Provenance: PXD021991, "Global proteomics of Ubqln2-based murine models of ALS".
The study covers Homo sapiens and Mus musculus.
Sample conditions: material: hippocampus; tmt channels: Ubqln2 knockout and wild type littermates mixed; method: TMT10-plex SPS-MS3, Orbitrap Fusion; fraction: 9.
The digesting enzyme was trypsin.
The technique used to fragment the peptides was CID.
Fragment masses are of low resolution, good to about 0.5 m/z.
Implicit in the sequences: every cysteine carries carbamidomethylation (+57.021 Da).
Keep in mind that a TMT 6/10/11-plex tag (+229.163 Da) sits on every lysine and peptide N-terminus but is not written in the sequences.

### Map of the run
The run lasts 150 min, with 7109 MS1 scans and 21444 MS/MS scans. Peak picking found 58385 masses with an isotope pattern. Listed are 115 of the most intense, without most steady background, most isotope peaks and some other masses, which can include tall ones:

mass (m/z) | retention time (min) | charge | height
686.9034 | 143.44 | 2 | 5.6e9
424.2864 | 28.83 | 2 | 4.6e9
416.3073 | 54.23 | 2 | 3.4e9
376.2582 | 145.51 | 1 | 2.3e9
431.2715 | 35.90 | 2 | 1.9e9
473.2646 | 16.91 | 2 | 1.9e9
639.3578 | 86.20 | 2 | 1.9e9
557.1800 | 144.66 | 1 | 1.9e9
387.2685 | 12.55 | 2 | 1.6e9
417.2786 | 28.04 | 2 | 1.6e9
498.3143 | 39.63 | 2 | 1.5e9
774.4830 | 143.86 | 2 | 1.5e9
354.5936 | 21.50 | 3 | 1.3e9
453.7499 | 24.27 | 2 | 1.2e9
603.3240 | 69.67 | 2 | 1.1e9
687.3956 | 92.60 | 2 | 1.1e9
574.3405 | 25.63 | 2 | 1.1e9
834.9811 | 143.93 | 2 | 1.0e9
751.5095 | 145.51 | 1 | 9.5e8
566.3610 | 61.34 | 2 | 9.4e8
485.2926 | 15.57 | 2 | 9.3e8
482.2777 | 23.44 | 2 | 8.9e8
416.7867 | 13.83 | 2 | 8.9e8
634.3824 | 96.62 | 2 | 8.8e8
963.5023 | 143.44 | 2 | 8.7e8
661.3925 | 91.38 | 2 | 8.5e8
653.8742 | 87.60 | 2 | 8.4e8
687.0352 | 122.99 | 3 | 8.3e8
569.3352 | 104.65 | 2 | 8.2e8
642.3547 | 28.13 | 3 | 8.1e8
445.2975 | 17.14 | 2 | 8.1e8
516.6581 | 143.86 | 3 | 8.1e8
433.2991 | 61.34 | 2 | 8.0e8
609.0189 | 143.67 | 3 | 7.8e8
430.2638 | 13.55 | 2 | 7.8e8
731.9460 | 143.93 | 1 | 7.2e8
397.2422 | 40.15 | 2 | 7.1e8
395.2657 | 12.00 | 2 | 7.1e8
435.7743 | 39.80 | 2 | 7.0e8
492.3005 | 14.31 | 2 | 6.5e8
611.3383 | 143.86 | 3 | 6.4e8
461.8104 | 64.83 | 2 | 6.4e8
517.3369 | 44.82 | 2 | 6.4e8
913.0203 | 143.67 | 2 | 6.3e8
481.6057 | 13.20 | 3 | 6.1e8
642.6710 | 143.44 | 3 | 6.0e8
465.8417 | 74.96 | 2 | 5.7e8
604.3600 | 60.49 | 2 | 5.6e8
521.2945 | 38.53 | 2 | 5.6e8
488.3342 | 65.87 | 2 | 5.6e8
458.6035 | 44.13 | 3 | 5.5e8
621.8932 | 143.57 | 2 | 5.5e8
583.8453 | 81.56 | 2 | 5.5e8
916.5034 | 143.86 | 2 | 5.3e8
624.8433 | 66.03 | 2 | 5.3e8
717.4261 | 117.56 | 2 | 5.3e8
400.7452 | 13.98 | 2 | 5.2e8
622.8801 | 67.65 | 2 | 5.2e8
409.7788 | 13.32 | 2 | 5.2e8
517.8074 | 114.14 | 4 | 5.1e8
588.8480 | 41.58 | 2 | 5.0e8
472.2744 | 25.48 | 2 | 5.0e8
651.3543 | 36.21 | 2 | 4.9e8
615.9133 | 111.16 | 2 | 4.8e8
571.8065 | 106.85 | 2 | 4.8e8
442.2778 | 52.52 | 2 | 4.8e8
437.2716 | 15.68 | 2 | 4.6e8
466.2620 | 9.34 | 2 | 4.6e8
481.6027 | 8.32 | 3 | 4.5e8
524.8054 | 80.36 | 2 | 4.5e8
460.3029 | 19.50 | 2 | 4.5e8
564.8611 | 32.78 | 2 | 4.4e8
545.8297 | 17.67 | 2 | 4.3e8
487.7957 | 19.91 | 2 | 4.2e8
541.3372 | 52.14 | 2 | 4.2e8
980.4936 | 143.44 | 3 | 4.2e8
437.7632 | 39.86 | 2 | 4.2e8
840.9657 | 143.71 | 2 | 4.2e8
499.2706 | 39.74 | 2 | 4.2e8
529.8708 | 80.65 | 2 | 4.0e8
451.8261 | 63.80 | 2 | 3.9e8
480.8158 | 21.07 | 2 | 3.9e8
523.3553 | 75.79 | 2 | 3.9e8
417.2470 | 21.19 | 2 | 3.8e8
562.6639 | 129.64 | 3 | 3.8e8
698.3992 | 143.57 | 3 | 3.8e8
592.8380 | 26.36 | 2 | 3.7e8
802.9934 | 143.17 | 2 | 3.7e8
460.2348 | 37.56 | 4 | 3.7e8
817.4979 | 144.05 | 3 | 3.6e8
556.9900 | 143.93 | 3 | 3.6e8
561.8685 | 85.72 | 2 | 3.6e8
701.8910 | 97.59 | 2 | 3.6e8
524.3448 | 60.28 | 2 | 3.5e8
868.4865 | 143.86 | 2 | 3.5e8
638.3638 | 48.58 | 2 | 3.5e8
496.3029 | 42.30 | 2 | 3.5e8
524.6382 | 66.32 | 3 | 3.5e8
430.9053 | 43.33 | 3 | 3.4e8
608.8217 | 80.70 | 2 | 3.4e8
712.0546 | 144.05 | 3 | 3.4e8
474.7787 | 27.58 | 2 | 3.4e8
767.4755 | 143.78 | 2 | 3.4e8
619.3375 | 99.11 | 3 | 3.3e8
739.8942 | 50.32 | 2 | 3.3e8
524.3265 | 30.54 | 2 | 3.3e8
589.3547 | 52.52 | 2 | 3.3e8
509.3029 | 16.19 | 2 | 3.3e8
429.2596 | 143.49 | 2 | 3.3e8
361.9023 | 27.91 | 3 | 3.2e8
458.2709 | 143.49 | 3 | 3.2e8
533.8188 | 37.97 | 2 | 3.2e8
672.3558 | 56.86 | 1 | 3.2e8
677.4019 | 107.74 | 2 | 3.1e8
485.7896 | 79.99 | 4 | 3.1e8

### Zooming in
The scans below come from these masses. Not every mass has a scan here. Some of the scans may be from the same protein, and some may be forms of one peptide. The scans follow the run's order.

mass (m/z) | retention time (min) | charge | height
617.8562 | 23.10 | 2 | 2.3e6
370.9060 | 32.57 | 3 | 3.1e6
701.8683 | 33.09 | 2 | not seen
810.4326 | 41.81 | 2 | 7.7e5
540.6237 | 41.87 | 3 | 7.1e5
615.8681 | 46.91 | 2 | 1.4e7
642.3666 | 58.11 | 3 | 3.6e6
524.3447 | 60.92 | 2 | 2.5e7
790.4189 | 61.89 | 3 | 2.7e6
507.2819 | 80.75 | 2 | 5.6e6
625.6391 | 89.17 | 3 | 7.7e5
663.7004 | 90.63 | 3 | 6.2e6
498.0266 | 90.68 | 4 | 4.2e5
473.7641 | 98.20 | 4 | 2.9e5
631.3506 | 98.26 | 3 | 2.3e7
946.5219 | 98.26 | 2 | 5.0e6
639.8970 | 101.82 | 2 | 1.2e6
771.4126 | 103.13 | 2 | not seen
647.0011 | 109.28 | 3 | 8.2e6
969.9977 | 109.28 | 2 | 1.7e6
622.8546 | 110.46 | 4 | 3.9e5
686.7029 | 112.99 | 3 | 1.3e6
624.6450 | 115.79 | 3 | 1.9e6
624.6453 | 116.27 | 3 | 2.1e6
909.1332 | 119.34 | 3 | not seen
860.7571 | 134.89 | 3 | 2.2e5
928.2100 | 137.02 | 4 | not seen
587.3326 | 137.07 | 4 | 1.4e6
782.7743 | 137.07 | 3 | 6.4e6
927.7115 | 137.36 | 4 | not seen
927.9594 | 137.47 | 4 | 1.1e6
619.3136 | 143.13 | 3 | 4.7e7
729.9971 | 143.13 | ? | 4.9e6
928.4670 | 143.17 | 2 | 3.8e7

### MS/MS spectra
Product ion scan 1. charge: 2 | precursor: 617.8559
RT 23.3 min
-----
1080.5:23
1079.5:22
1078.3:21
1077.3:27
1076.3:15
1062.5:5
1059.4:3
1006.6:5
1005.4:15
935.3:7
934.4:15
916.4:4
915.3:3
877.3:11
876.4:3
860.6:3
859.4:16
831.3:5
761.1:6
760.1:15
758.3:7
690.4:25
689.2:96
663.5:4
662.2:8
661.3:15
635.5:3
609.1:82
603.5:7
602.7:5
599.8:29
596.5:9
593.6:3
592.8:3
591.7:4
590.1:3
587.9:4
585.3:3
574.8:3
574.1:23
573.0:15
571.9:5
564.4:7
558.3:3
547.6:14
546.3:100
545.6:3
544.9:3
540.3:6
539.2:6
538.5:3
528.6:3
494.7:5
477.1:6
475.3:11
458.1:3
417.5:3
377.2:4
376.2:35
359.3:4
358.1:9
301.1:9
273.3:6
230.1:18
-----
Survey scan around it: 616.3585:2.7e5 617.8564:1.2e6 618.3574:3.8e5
Annotated peaks:
376.2 y1 +K
475.3 y2 +V
546.3 y3 +A
661.3 y4 +D
574.1 b4
689.2 b5 +D
760.1 b6 +A
859.4 b7 +V
358.1 y1-H2O
609.1 parent-H2O^2
377.2 y1 M+1
662.2 y4 M+1
761.1 b6 M+1
Assignment: GSAEDAVK, 0.90
From: Small G protein signaling modulator 2 (Sgsm2, Q80U12)

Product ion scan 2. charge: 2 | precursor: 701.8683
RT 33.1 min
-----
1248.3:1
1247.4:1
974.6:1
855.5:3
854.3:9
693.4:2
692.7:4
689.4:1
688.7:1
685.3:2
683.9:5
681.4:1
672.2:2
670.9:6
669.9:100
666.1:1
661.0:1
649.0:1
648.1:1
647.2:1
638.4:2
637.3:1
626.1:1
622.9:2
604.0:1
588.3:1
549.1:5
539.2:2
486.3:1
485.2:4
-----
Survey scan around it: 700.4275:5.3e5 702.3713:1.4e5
Annotated peaks:
854.3 y5
485.2 y6^2 +D
549.1 b3 +GM[Oxidation]D
692.7 parent-H2O^2
855.5 y5 M+1
Assignment: GM[Oxidation]DSEVYK, 0.90
From: Potassium/sodium hyperpolarization-activated cyclic nucleotide-gated channel 1 (Hcn1, O88704)

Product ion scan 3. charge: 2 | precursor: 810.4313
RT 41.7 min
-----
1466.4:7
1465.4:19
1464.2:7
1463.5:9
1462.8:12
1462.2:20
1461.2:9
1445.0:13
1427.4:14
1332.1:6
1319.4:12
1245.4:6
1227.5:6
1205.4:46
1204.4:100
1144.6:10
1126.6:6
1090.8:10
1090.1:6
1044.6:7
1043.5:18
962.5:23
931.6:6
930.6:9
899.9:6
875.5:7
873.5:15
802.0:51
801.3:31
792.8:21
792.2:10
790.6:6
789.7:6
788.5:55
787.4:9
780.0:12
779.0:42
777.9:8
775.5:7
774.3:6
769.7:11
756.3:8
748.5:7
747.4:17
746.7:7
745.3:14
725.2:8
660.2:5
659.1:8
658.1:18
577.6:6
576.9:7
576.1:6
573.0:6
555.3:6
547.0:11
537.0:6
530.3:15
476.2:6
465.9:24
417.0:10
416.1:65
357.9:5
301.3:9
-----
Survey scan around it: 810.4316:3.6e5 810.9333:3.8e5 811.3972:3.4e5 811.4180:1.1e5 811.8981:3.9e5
Annotated peaks:
476.2 y4
747.4 y7 +GLT
875.5 y8 +Q
962.5 y9 +S
1090.8 y10 +Q
1204.4 y11 +N
1319.4 y12 +D
301.3 b1 +A
416.1 b2 +D
530.3 b3 +N
658.1 b4 +Q
745.3 b5 +S
873.5 b6 +Q
930.6 b7 +G
1043.5 b8 +L
1144.6 b9 +T
1245.4 b10 +T
1126.6 b9-H2O
1227.5 b10-H2O
801.3 parent-H2O^2
417.0 b2 M+1
659.1 b4 M+1
748.5 y7 M+1
931.6 b7 M+1
1044.6 b8 M+1
1205.4 y11 M+1
Assignment: ADNQSQGLTTSIR, 0.99
From: Kelch-like protein 29 (Klhl29, Q80T74)

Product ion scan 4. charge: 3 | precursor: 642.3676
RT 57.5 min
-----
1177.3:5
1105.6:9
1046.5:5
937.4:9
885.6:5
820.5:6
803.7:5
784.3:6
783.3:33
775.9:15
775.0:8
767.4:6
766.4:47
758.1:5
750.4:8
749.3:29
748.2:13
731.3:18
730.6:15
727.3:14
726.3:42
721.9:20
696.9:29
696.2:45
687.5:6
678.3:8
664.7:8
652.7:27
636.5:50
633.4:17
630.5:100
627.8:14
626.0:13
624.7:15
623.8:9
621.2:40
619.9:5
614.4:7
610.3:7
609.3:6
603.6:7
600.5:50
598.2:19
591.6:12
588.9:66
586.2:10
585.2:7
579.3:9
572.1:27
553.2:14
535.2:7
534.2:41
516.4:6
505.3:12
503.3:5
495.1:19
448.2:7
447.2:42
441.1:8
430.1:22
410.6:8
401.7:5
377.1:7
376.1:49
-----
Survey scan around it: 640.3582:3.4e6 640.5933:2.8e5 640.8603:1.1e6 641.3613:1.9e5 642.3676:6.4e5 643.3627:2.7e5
Annotated peaks:
376.1 y1 +K
447.2 y2 +A
534.2 y3 +S
621.2 y4 +S
749.3 y5 +Q
410.6 y6^2 +A
572.1 y9^2 +PPQ
600.5 y10^2 +G
664.7 y11^2 +Q
748.2 y13^2 +PA
430.1 b2 +LS
598.2 b4 +PA
726.3 b5 +Q
783.3 b6 +G
441.1 b7^2 +P
1105.6 b9 +PQ
553.2 b9^2
588.9 b10^2 +A
652.7 b11^2 +Q
696.2 b12^2 +S
775.9 b14^2 +SA
766.4 b14-H2O^2
636.5 parent-H2O^3
377.1 y1 M+1
448.2 y2 M+1
535.2 y3 M+1
727.3 b5 M+1
750.4 y5 M+1
784.3 b6 M+1
Assignment: LSPAQGPPQAQSSAK, 0.99
From: WD repeat-containing protein 91 (Wdr91, Q7TMQ7)

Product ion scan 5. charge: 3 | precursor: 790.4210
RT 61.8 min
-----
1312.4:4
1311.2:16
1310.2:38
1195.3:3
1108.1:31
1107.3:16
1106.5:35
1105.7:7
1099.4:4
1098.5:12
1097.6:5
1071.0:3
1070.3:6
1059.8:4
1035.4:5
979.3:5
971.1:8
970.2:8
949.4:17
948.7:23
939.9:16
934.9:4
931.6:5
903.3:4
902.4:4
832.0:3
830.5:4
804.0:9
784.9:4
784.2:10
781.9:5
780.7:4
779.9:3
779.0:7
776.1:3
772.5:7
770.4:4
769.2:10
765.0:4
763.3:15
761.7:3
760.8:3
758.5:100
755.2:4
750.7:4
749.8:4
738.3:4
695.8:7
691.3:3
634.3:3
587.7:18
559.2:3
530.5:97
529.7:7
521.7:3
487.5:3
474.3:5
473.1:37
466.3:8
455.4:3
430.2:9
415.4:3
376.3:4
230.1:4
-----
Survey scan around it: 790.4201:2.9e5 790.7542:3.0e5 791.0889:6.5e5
Annotated peaks:
376.3 y1 +K
473.1 y2 +P
830.5 y3 +K
931.6 y4 +T
466.3 y4^2
1059.8 y6 +GA
587.7 y7^2 +D
695.8 y9^2 +SE
804.0 y11^2 +SE
430.2 b2 +AE
634.3 b4 +GF
763.3 b5 +E
979.3 b7 +SE
1195.3 b9 +SE
1310.2 b10 +D
948.7 b14^2
939.9 b14-H2O^2
530.5 y6^2 or y11-H2O^3
784.2 parent-H2O^3
474.3 y2 M+1
1311.2 b10 M+1
Assignment: AEGFESESEDGATKPK, 0.99
From: Ankyrin-2 (Ank2, Q8C8R3)

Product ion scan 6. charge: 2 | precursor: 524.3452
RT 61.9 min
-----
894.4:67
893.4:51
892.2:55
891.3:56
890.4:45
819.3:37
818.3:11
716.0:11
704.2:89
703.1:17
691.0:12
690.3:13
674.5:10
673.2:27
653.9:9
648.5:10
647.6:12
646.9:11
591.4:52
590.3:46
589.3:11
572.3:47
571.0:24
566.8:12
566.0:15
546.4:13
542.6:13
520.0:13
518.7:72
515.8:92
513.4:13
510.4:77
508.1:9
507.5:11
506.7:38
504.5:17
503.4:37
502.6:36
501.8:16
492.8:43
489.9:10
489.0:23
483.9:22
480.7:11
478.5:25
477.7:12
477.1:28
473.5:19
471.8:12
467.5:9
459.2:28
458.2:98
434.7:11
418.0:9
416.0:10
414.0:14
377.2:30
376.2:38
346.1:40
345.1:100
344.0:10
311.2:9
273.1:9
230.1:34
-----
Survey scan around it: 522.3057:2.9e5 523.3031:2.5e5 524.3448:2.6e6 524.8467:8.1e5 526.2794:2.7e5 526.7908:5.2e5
Annotated peaks: -
Assignment: unknown

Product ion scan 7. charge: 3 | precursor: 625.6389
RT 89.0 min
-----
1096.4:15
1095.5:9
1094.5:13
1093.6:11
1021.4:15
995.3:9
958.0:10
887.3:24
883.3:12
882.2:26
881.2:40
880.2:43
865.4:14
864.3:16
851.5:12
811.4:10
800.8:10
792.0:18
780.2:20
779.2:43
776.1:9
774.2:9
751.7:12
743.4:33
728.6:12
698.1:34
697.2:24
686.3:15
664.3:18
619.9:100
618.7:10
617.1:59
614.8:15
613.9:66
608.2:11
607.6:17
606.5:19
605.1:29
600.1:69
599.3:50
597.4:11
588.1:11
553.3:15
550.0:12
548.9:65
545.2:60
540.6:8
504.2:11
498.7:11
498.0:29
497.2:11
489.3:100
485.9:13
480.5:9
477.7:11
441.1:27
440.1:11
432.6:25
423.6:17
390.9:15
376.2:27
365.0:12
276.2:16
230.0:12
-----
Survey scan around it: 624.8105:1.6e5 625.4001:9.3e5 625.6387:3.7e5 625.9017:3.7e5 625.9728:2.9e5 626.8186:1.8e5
Annotated peaks:
276.2 y2 +TR
390.9 y3 +D
504.2 y4 +I
664.3 y5 +C
779.2 y6 +D
880.2 y7 +T
497.2 y8^2 +I
540.6 y9^2 +S
995.3 b7
1096.4 b8 +T
548.9 b8^2
606.5 b9^2 +D
686.3 b10^2 +C
864.3 b6-H2O
489.3 b7-H2O^2
597.4 b9-H2O^2
619.9 parent-H2O^3
780.2 y6 M+1
Assignment: TAEYTSITDCIDTR, 0.99
From: Transient receptor potential cation channel subfamily M member 3 (Trpm3, J9SQF3)

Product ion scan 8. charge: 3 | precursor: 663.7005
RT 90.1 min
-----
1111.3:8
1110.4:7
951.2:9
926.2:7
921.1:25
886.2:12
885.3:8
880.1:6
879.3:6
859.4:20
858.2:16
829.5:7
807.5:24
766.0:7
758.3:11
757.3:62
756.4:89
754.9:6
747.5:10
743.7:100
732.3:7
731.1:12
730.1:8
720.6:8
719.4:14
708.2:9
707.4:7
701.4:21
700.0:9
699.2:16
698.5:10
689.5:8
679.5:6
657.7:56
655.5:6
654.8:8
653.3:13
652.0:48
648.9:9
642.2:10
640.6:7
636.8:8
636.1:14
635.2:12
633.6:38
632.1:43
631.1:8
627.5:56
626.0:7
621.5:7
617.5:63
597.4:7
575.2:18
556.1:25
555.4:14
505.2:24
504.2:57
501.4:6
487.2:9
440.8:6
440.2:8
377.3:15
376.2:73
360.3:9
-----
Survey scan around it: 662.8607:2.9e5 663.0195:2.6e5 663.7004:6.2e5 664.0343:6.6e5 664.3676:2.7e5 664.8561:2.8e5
Annotated peaks:
376.2 y1 +K
504.2 y2 +Q
575.2 y3 +A
632.1 y4 +G
719.4 y5 +S
360.3 y5^2
879.3 y6 +C
440.2 y6^2
617.5 y10^2
756.4 b6
1110.4 b10
556.1 b10^2
636.1 b11^2 +C
679.5 b12^2 +S
708.2 b13^2 +G
743.7 b14^2 +A
807.5 b15^2 +Q
487.2 y2-NH3
701.4 y5-H2O
657.7 parent-H2O^3
377.3 y1 M+1
505.2 y2 M+1
720.6 y5 M+1
Assignment: VGLSAVPADACSGAQK, 0.99
From: N-acylneuraminate cytidylyltransferase (Cmas, A0A0R4J0B4)

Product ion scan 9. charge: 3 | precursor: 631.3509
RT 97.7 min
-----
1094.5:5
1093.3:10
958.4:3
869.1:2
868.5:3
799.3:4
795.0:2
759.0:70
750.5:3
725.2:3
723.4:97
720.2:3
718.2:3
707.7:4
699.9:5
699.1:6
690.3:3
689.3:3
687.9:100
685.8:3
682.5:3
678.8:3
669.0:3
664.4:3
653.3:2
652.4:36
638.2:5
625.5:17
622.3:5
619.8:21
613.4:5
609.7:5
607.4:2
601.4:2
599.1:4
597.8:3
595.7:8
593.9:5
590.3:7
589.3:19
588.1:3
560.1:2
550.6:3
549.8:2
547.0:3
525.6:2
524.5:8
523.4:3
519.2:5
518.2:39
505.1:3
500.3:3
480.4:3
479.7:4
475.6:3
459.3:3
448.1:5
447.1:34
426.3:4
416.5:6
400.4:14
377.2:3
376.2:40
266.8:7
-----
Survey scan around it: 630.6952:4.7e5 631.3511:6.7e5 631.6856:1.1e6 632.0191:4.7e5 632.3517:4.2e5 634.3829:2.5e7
Annotated peaks:
376.2 y1 +K
447.1 y2 +A
518.2 y3 +A
799.3 y6 +PLA
400.4 y6^2
426.3 b2 +PV
1093.3 b7
595.7 b8^2 +P
687.9 b10^2 +LA
723.4 b11^2 +A
759.0 b12^2 +A
589.3 y4 or b3
652.4 y10^2 or b9^2
625.5 parent-H2O^3
377.2 y1 M+1
448.1 y2 M+1
519.2 y3 M+1
1094.5 b7 M+1
Assignment: PVYTQDCPLAAAK, 0.99
From: Alanine--tRNA ligase, cytoplasmic (Aars1, Q8BGQ7)

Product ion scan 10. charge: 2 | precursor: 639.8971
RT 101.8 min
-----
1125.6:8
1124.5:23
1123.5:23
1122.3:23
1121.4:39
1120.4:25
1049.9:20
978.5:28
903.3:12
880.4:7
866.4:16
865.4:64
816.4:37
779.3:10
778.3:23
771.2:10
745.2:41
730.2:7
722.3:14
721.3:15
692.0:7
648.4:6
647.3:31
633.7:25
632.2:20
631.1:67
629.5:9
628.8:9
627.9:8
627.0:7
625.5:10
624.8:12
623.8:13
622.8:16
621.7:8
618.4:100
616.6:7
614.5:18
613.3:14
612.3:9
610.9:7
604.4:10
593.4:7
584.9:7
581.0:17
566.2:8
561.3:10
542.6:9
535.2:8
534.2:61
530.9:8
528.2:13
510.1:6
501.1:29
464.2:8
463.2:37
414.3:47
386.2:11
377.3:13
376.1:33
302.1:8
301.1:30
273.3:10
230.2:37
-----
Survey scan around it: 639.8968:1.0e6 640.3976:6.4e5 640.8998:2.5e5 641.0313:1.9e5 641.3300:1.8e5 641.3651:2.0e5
Annotated peaks:
376.1 y1 +K
463.2 y2 +S
534.2 y3 +A
647.3 y4 +L
778.3 y5 +M
865.4 y6 +S
978.5 y7 +I
301.1 b1 +A
414.3 b2 +I
501.1 b3 +S
745.2 b5 +ML
816.4 b6 +A
903.3 b7 +S
386.2 a2
631.1 parent-H2O^2
464.2 y2 M+1
535.2 y3 M+1
648.4 y4 M+1
779.3 y5 M+1
866.4 y6 M+1
Assignment: AISMLASK, 0.99
From: Sorbitol dehydrogenase (Sord, Q64442)

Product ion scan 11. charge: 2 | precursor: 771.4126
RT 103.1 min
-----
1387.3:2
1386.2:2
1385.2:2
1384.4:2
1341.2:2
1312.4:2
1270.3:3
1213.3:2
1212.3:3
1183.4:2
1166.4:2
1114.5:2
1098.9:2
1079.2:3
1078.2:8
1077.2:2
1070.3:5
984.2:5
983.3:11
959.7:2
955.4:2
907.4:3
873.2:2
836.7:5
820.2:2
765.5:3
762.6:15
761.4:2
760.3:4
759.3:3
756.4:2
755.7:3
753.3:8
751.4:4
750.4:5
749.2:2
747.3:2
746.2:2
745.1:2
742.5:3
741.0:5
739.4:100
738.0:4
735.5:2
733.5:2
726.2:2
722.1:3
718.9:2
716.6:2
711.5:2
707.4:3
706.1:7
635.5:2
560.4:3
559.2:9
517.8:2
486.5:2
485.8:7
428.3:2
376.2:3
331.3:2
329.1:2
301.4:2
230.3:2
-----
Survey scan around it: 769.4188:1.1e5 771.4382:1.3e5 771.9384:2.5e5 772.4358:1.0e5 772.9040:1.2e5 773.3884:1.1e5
Annotated peaks:
983.3 y9
559.2 b3 +TLD
760.3 b6 +SGG
907.4 b7 +F
1070.3 b8 +Y
762.6 parent-H2O^2
560.4 b3 M+1
761.4 b6 M+1
984.2 y9 M+1
Assignment: TLDSGGFYISPR, 0.99
From: Tyrosine-protein kinase HCK (Hck, P08103)

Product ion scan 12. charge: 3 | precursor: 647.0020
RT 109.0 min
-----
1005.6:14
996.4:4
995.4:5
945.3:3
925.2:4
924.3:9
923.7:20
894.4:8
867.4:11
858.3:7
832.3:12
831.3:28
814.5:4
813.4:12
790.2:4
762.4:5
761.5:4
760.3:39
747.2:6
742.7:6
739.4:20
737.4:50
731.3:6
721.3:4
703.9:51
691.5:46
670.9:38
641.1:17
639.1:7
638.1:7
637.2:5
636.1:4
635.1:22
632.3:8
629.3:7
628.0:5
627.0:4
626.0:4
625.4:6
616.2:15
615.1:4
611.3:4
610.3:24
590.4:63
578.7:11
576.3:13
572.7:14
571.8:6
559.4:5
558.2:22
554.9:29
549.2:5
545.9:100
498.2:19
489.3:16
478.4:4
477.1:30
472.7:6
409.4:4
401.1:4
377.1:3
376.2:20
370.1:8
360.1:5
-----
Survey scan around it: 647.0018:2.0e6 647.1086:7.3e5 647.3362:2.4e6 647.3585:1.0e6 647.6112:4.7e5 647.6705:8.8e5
Annotated peaks:
360.1 y3 +GQR
558.2 y5 +PT
760.3 y7 +DS
831.3 y8 +A
472.7 y9^2 +I
625.4 y12^2 +GFT
747.2 b6
894.4 b7 +F
995.4 b8 +T
498.2 b8^2
554.9 b9^2 +I
590.4 b10^2 +A
691.5 b12^2 +DS
616.2 y12-H2O^2
489.3 b8-H2O^2
545.9 b9-H2O^2
641.1 parent-H2O^3
559.4 y5 M+1
761.5 y7 M+1
832.3 y8 M+1
Assignment: GAQGFGFTIADSPTGQR, 0.90
From: Membrane-associated guanylate kinase, WW and PDZ domain-containing protein 2 (Magi2, Q9WVQ1)

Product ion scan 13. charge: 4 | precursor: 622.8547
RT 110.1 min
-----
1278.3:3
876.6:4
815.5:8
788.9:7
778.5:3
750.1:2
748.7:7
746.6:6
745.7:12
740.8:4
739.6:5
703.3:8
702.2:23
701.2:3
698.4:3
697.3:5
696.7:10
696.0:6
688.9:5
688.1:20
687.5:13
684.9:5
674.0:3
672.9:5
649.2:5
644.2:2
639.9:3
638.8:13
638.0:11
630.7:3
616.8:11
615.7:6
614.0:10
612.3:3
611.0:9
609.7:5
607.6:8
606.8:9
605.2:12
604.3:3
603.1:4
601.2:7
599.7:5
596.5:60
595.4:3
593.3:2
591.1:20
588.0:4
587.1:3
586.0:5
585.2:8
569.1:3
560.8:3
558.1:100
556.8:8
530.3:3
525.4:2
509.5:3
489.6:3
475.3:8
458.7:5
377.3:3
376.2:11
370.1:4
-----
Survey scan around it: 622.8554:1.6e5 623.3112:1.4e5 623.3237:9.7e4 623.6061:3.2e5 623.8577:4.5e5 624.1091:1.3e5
Annotated peaks:
376.2 y1 +K
558.1 y8^2
788.9 y12^2
596.5 y14^3 +LP
702.2 b4
815.5 b5 +L
638.8 b9^2
688.1 b10^2 +V
377.3 y1 M+1
703.3 b4 M+1
Assignment: EDLDLPPEHVPPPPRPPK, 0.99
From: Tyrosine-protein phosphatase non-receptor type 1 (Ptpn1, P35821)

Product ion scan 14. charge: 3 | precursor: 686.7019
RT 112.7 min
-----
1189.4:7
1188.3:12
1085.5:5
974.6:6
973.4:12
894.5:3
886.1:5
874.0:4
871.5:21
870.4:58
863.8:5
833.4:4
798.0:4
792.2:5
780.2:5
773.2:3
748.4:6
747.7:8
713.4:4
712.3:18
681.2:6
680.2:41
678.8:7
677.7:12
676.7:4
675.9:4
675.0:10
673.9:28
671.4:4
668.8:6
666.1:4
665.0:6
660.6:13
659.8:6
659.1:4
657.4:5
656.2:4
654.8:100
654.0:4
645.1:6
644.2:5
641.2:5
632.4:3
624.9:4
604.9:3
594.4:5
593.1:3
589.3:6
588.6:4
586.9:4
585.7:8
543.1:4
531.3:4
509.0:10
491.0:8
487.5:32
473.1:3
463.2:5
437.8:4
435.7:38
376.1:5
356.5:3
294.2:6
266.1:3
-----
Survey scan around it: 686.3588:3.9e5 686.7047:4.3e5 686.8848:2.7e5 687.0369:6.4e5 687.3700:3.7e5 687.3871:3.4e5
Annotated peaks:
870.4 y8
435.7 y8^2
1085.5 y10 +SQ
680.2 b4
973.4 b7 +PPV
487.5 b7^2
1188.3 b9 +SQ
886.1 b15^2
681.2 b4 M+1
871.5 y8 M+1
974.6 b7 M+1
1189.4 b9 M+1
Assignment: AM[Oxidation]TMPPVSQPEGSIVLR, 0.55; else AMTM[Oxidation]PPVSQPEGSIVLR, 0.45
Same sequence; the site is what is uncertain.
From: Spectrin beta chain (Sptbn2, Q68FG2)

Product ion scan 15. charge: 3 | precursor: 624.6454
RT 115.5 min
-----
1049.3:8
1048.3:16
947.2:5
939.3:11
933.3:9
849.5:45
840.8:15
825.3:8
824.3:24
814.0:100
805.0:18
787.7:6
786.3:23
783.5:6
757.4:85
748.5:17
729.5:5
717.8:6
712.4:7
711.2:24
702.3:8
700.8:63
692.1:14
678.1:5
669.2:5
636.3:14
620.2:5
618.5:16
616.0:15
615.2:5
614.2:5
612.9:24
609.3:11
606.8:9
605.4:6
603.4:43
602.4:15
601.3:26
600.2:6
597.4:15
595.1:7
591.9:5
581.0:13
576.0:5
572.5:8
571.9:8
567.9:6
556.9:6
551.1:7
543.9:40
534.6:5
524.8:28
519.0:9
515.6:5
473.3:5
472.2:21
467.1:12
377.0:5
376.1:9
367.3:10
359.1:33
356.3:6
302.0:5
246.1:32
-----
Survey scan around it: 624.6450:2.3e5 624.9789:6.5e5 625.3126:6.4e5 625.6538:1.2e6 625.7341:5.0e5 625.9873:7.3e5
Annotated peaks:
246.1 y2 +AR
359.1 y3 +L
472.2 y4 +L
601.3 y5 +E
786.3 y7 +GQ
933.3 y8 +M[Oxidation]
467.1 y8^2
1048.3 y9 +D
524.8 y9^2
551.1 b3 +FSS
711.2 b4 +C
824.3 b5 +I
939.3 b6 +D
543.9 b7^2 +M[Oxidation]
636.3 b9^2 +GQ
700.8 b10^2 +E
757.4 b11^2 +L
814.0 b12^2 +L
849.5 b13^2 +A
515.6 y9-H2O^2
805.0 b12-H2O^2
748.5 y13^2 or b11-H2O^2
618.5 parent-H2O^3
473.3 y4 M+1
825.3 b5 M+1
1049.3 y9 M+1
Assignment: FSSCIDM[Oxidation]GQELLAR, 0.99
From: Spectrin beta chain (Sptbn2, Q68FG2)

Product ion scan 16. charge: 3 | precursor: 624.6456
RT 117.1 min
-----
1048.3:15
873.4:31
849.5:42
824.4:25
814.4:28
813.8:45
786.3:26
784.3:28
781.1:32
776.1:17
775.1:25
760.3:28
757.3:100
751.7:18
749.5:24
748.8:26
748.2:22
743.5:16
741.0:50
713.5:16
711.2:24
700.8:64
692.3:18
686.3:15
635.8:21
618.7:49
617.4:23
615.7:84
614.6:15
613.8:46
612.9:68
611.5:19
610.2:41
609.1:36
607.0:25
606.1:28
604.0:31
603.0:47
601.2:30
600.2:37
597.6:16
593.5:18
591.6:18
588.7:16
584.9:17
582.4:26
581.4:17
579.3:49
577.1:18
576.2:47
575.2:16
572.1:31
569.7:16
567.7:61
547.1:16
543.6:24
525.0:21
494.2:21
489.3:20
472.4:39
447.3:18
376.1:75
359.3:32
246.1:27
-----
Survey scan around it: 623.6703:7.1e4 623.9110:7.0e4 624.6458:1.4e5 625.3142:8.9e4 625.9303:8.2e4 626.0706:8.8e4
The same precursor as scan 15, but 2 min later. Shared peaks include scan 15's b11^2, b12^2, b13^2, y2, y3, y4, y7 and y9^2.
Annotated peaks:
246.1 y2 +AR
359.3 y3 +L
472.4 y4 +L
786.3 y7 +GQE
525.0 y9^2 +DM[Oxidation]
581.4 y10^2 +I
711.2 b4
824.4 b5 +I
572.1 b8^2 +DM[Oxidation]G
700.8 b10^2 +QE
757.3 b11^2 +L
813.8 b12^2 +L
849.5 b13^2 +A
618.7 parent-H2O^3
Assignment: FSSCIDM[Oxidation]GQELLAR, 0.90
From: Spectrin beta chain (Sptbn2, Q68FG2)

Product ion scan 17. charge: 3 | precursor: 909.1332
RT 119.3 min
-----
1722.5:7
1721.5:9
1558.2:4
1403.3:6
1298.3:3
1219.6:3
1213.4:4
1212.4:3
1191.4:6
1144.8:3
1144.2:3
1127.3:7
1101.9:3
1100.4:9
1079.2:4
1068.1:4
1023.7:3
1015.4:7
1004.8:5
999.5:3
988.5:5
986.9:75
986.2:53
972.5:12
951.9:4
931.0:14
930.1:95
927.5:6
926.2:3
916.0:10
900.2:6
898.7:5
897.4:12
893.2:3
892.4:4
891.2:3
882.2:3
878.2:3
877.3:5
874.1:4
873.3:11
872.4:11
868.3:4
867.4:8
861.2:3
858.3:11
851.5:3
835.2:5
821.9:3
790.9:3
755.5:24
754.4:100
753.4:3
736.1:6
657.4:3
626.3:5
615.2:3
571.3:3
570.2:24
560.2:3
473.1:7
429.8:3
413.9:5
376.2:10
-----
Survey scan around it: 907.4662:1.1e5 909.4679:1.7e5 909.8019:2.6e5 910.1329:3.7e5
Annotated peaks:
376.2 y1 +K
570.2 y3 +PP
754.4 y5 +PS
867.4 y6 +I
927.5 y14^2
560.2 b4
872.4 b7 +PSQ
1212.4 b11
1721.5 b14 +CWY
861.2 b14^2
930.1 b15^2 +H
986.9 b16^2 +I
571.3 y3 M+1
755.5 y5 M+1
868.3 y6 M+1
1722.5 b14 M+1
Assignment: GSVSPSQPAGDCWYHIPSPPK, 0.99
From: Tectonin beta-propeller repeat-containing protein 1 (Tecpr1, Q80VP0)

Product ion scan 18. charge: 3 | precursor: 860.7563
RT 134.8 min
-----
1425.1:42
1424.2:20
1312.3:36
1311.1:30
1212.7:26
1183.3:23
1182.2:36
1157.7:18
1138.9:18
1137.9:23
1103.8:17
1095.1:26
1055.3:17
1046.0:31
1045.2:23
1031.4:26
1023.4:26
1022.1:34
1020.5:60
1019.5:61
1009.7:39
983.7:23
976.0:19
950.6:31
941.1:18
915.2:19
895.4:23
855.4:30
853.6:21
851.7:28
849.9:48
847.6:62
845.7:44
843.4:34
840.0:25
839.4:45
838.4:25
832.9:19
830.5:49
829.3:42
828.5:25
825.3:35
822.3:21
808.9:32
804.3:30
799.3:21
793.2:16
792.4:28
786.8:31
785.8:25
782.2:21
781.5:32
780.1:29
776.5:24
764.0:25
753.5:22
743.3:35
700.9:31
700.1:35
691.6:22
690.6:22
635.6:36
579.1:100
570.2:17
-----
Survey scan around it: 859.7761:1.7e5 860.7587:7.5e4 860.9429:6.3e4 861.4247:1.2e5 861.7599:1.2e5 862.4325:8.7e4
Annotated peaks:
792.4 y6
1022.1 y8 +TE
1182.2 y9 +C
781.5 y12^2 +HLE
983.7 y15^2 +QNY
1019.5 b7
635.6 b9^2 +HL
700.1 b10^2 +E
780.1 b11^2 +C
830.5 b12^2 +T
1009.7 b15^2 +ETQ
1045.2 b16^2 +A
1137.9 b17^2 +W
838.4 b6-H2O
793.2 y6 M+1
1183.3 y9 M+1
Assignment: ALSIQNYHLECTETQAWMR, 0.99
From: Spectrin beta chain (Sptbn2, Q68FG2)

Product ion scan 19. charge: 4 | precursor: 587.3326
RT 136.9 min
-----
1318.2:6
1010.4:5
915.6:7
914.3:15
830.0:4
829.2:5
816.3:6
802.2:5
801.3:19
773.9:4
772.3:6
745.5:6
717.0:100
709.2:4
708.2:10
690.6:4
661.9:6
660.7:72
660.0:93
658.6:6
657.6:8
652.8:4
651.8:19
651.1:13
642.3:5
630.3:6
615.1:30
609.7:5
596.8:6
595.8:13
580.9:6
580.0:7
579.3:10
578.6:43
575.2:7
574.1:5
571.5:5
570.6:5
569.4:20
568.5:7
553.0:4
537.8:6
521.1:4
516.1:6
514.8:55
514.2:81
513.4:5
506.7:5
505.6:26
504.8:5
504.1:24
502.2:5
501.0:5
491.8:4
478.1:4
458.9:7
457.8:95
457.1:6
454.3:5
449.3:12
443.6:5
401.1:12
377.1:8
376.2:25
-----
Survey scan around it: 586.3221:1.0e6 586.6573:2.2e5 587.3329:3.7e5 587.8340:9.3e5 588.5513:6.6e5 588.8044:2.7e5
Annotated peaks:
376.2 y1 +K
504.1 y2 +Q
575.2 y3 +A
578.6 y8^2
660.7 y9^2 +Y
717.0 y10^2 +L
630.3 b4
801.3 b6 +GN
401.1 b6^2
457.8 b7^2 +L
514.2 b8^2 +L
595.8 b9^2 +Y
660.0 b10^2 +Q
772.3 b12^2 +PQ
377.1 y1 M+1
802.2 b6 M+1
Assignment: SLAEGNLLYQPQLDAQK, 0.99
From: Vacuolar protein sorting-associated protein 37B (Vps37b, Q8R0J7)

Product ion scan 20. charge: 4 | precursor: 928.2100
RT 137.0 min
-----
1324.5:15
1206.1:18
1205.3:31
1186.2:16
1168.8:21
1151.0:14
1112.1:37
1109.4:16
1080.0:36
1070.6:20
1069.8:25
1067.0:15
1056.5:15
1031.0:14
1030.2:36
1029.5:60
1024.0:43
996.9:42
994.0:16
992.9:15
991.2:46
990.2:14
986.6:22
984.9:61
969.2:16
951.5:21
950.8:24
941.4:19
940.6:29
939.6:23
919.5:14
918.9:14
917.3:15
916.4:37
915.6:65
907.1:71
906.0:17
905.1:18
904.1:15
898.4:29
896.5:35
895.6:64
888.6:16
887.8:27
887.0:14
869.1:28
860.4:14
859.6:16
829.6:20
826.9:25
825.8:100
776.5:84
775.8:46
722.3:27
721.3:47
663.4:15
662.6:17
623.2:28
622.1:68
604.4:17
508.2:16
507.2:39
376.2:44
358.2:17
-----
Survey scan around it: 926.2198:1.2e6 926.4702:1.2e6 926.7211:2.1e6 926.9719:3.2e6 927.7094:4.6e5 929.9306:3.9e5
Annotated peaks:
376.2 y1 +K
507.2 y2 +M
622.1 y3 +D
721.3 y4 +V
887.0 y14^2
950.8 y16^2 +AG
986.6 y17^2 +A
1030.2 y18^2 +S
358.2 b1 +Q
1109.4 b9
1069.8 b20^2
895.6 b16-H2O^2
508.2 y2 M+1
623.2 y3 M+1
722.3 y4 M+1
Assignment: QPPSAQTGLDVQVVSAAGDSGTMSQDTEVDMK as its M+2 isotope, 0.80; else QPPSAQTGLDVQ[Deamidated]VVSAAGDSGTMSQDTEVDMK as its M+1 isotope, 0.15
The 1 Da shift has two readings: isotope or deamidation.
From: Isoform 2 of Amino acid transporter heavy chain SLC3A2 (Slc3a2, P10852-2)

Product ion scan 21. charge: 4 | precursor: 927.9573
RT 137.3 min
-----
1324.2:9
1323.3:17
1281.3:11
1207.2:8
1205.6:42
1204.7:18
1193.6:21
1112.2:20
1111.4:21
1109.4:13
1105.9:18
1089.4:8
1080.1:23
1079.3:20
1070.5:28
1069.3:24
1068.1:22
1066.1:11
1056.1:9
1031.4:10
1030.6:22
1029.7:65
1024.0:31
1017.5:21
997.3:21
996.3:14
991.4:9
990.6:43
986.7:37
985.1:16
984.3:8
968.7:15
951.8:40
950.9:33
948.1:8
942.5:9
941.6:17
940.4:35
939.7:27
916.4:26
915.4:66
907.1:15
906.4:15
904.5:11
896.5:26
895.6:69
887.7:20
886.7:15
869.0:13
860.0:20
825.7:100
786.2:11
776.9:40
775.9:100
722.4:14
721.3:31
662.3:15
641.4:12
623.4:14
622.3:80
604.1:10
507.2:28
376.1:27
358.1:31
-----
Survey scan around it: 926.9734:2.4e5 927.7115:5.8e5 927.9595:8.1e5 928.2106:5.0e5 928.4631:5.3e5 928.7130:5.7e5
Annotated peaks:
376.1 y1 +K
507.2 y2 +M
622.3 y3 +D
721.3 y4 +V
641.4 y9^2
915.4 y15^2
950.9 y16^2 +A
986.7 y17^2 +A
1029.7 y18^2 +S
1079.3 y19^2 +V
358.1 b1 +Q
996.3 b8
1109.4 b9 +L
904.5 b16^2
940.4 b17^2 +A
968.7 b18^2 +G
1069.3 b20^2 +DS
895.6 b16-H2O^2
623.4 y3 M+1
722.4 y4 M+1
Assignment: QPPSAQTGLDVQVVSAAGDSGTMSQDTEVDMK as its M+1 isotope, 0.65; else QPPSAQTGLDVQVVSAAGDSGTMSQ[Deamidated]DTEVDMK, 0.15
The 1 Da shift has two readings: isotope or deamidation.
From: Isoform 2 of Amino acid transporter heavy chain SLC3A2 (Slc3a2, P10852-2), if the peptide is right

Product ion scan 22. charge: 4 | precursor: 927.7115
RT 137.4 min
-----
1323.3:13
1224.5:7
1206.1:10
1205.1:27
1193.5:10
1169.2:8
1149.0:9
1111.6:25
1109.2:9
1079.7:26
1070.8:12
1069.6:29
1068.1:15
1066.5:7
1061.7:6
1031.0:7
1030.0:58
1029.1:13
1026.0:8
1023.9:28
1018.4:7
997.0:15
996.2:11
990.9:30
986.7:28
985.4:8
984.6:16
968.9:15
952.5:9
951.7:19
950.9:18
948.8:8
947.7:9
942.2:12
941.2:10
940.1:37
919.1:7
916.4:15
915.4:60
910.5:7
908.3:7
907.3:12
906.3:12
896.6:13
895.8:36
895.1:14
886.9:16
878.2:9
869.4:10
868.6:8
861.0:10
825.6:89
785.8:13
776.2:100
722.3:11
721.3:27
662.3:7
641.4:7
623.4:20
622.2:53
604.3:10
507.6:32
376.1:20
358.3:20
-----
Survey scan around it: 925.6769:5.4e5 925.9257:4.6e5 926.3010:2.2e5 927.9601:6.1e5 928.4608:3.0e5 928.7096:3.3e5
Annotated peaks:
376.1 y1 +K
507.6 y2 +M
622.2 y3 +D
721.3 y4 +V
951.7 y6 +TE
1066.5 y7 +D
641.4 y9^2 +SQ
785.8 y12^2 +GTM
886.9 y14^2 +DS
915.4 y15^2 +G
950.9 y16^2 +A
986.7 y17^2 +A
1030.0 y18^2 +S
1079.7 y19^2 +V
1193.5 y21^2 +QV
358.3 b1 +Q
1224.5 b10
662.3 b11^2 +V
776.2 b13^2 +QV
825.6 b14^2 +V
940.1 b17^2 +SAA
968.9 b18^2 +G
1026.0 b19^2 +D
1069.6 b20^2 +S
1149.0 b22^2 +GT
604.3 y3-H2O
895.8 b16-H2O^2
1205.1 b23-H2O^2
722.3 y4 M+1
Assignment: QPPSAQTGLDVQVVSAAGDSGTMSQDTEVDMK, 0.99
From: Isoform 2 of Amino acid transporter heavy chain SLC3A2 (Slc3a2, P10852-2)

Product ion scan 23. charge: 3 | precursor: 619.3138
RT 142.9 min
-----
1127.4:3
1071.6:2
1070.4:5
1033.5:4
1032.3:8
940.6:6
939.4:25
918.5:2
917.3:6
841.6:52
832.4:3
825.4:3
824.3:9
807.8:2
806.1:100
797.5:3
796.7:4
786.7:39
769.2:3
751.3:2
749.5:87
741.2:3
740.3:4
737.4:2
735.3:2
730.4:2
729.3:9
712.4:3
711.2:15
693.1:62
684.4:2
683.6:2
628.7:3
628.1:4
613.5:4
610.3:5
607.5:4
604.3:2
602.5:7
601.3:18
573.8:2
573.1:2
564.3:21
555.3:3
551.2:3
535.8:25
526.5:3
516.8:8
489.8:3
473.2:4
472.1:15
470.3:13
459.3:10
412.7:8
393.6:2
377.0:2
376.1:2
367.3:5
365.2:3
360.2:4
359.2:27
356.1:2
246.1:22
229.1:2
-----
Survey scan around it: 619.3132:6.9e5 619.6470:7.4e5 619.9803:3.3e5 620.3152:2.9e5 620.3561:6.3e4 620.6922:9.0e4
Compared with scan 15, the neutral mass is about 15.99 Da lighter. Recurring here: scan 15's b3, b4, b5, b6, y2, y3, y4 and y5. Shifted by that mass, divided by the ion's charge: that scan's b7^2 to 535.8, b10^2 to 693.1, b11^2 to 749.5, b12^2 to 806.1, b13^2 to 841.6.
Annotated peaks:
246.1 y2 +AR
359.2 y3 +L
472.1 y4 +L
601.3 y5 +E
729.3 y6 +Q
365.2 y6^2
917.3 y8 +MG
459.3 y8^2
1032.3 y9 +D
516.8 y9^2
551.2 b3 +FSS
711.2 b4 +C
824.3 b5 +I
939.4 b6 +D
470.3 b6^2
1070.4 b7 +M
535.8 b7^2
1127.4 b8 +G
693.1 b10^2 +QE
749.5 b11^2 +L
806.1 b12^2 +L
841.6 b13^2 +A
229.1 y2-NH3
564.3 b8^2 or y10-H2O^2
360.2 y3 M+1
473.2 y4 M+1
730.4 y6 M+1
825.4 b5 M+1
918.5 y8 M+1
940.6 b6 M+1
1033.5 y9 M+1
Assignment: FSSCIDMGQELLAR, 0.99
From: Spectrin beta chain (Sptbn2, Q68FG2)

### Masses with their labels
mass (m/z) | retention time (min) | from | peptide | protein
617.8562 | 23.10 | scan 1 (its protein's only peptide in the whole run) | GSAEDAVK | Sgsm2 (rests on one peptide)
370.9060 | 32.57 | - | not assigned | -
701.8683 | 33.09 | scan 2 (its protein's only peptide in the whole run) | GM[Oxidation]DSEVYK | Hcn1 (rests on one peptide)
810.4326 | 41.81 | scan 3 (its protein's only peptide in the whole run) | ADNQSQGLTTSIR | Klhl29 (rests on one peptide)
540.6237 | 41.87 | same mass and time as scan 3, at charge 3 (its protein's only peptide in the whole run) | ADNQSQGLTTSIR | Klhl29 (rests on one peptide)
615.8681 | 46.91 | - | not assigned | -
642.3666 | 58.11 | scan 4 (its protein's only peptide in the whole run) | LSPAQGPPQAQSSAK | Wdr91 (rests on one peptide)
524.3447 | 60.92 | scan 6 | not assigned | -
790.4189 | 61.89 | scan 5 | AEGFESESEDGATKPK | Ank2
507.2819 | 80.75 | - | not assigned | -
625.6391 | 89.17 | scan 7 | TAEYTSITDCIDTR | Trpm3
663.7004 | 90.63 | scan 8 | VGLSAVPADACSGAQK | Cmas
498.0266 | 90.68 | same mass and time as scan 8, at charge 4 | VGLSAVPADACSGAQK | Cmas
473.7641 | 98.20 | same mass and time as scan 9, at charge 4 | PVYTQDCPLAAAK | Aars1
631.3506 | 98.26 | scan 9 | PVYTQDCPLAAAK | Aars1
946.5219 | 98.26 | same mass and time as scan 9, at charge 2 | PVYTQDCPLAAAK | Aars1
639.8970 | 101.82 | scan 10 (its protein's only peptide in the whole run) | AISMLASK | Sord (rests on one peptide)
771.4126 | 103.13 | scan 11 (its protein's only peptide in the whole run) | TLDSGGFYISPR | Hck (rests on one peptide)
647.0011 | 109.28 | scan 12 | GAQGFGFTIADSPTGQR | Magi2
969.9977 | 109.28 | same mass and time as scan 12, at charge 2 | GAQGFGFTIADSPTGQR | Magi2
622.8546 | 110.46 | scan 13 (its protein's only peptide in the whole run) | EDLDLPPEHVPPPPRPPK | Ptpn1 (rests on one peptide)
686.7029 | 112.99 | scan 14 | AM[Oxidation]TMPPVSQPEGSIVLR (site uncertain) | Sptbn2
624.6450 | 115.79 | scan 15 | FSSCIDM[Oxidation]GQELLAR | Sptbn2
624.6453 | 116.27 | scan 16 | FSSCIDM[Oxidation]GQELLAR | Sptbn2
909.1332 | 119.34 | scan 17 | GSVSPSQPAGDCWYHIPSPPK | Tecpr1
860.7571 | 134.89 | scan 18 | ALSIQNYHLECTETQAWMR | Sptbn2
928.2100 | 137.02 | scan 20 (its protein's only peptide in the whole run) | QPPSAQTGLDVQVVSAAGDSGTMSQDTEVDMK as its M+2 isotope (uncertain) | Slc3a2 (rests on one peptide)
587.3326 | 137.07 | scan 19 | SLAEGNLLYQPQLDAQK | Vps37b
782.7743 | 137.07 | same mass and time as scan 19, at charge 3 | SLAEGNLLYQPQLDAQK | Vps37b
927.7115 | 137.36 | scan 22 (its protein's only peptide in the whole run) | QPPSAQTGLDVQVVSAAGDSGTMSQDTEVDMK | Slc3a2 (rests on one peptide)
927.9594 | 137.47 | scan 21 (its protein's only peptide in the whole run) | QPPSAQTGLDVQVVSAAGDSGTMSQDTEVDMK as its M+1 isotope (uncertain) | Slc3a2, if the peptide is right (rests on one peptide)
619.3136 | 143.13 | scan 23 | FSSCIDMGQELLAR | Sptbn2
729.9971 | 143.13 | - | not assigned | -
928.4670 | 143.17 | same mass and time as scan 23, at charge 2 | FSSCIDMGQELLAR | Sptbn2

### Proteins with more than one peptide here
- Scans 14, 15, 16, 18 and 23: 3 peptides of Spectrin beta chain (Sptbn2, Q68FG2). These scans cover residues 957-975, 1963-1976 and 2352-2368 of its 2388 residues.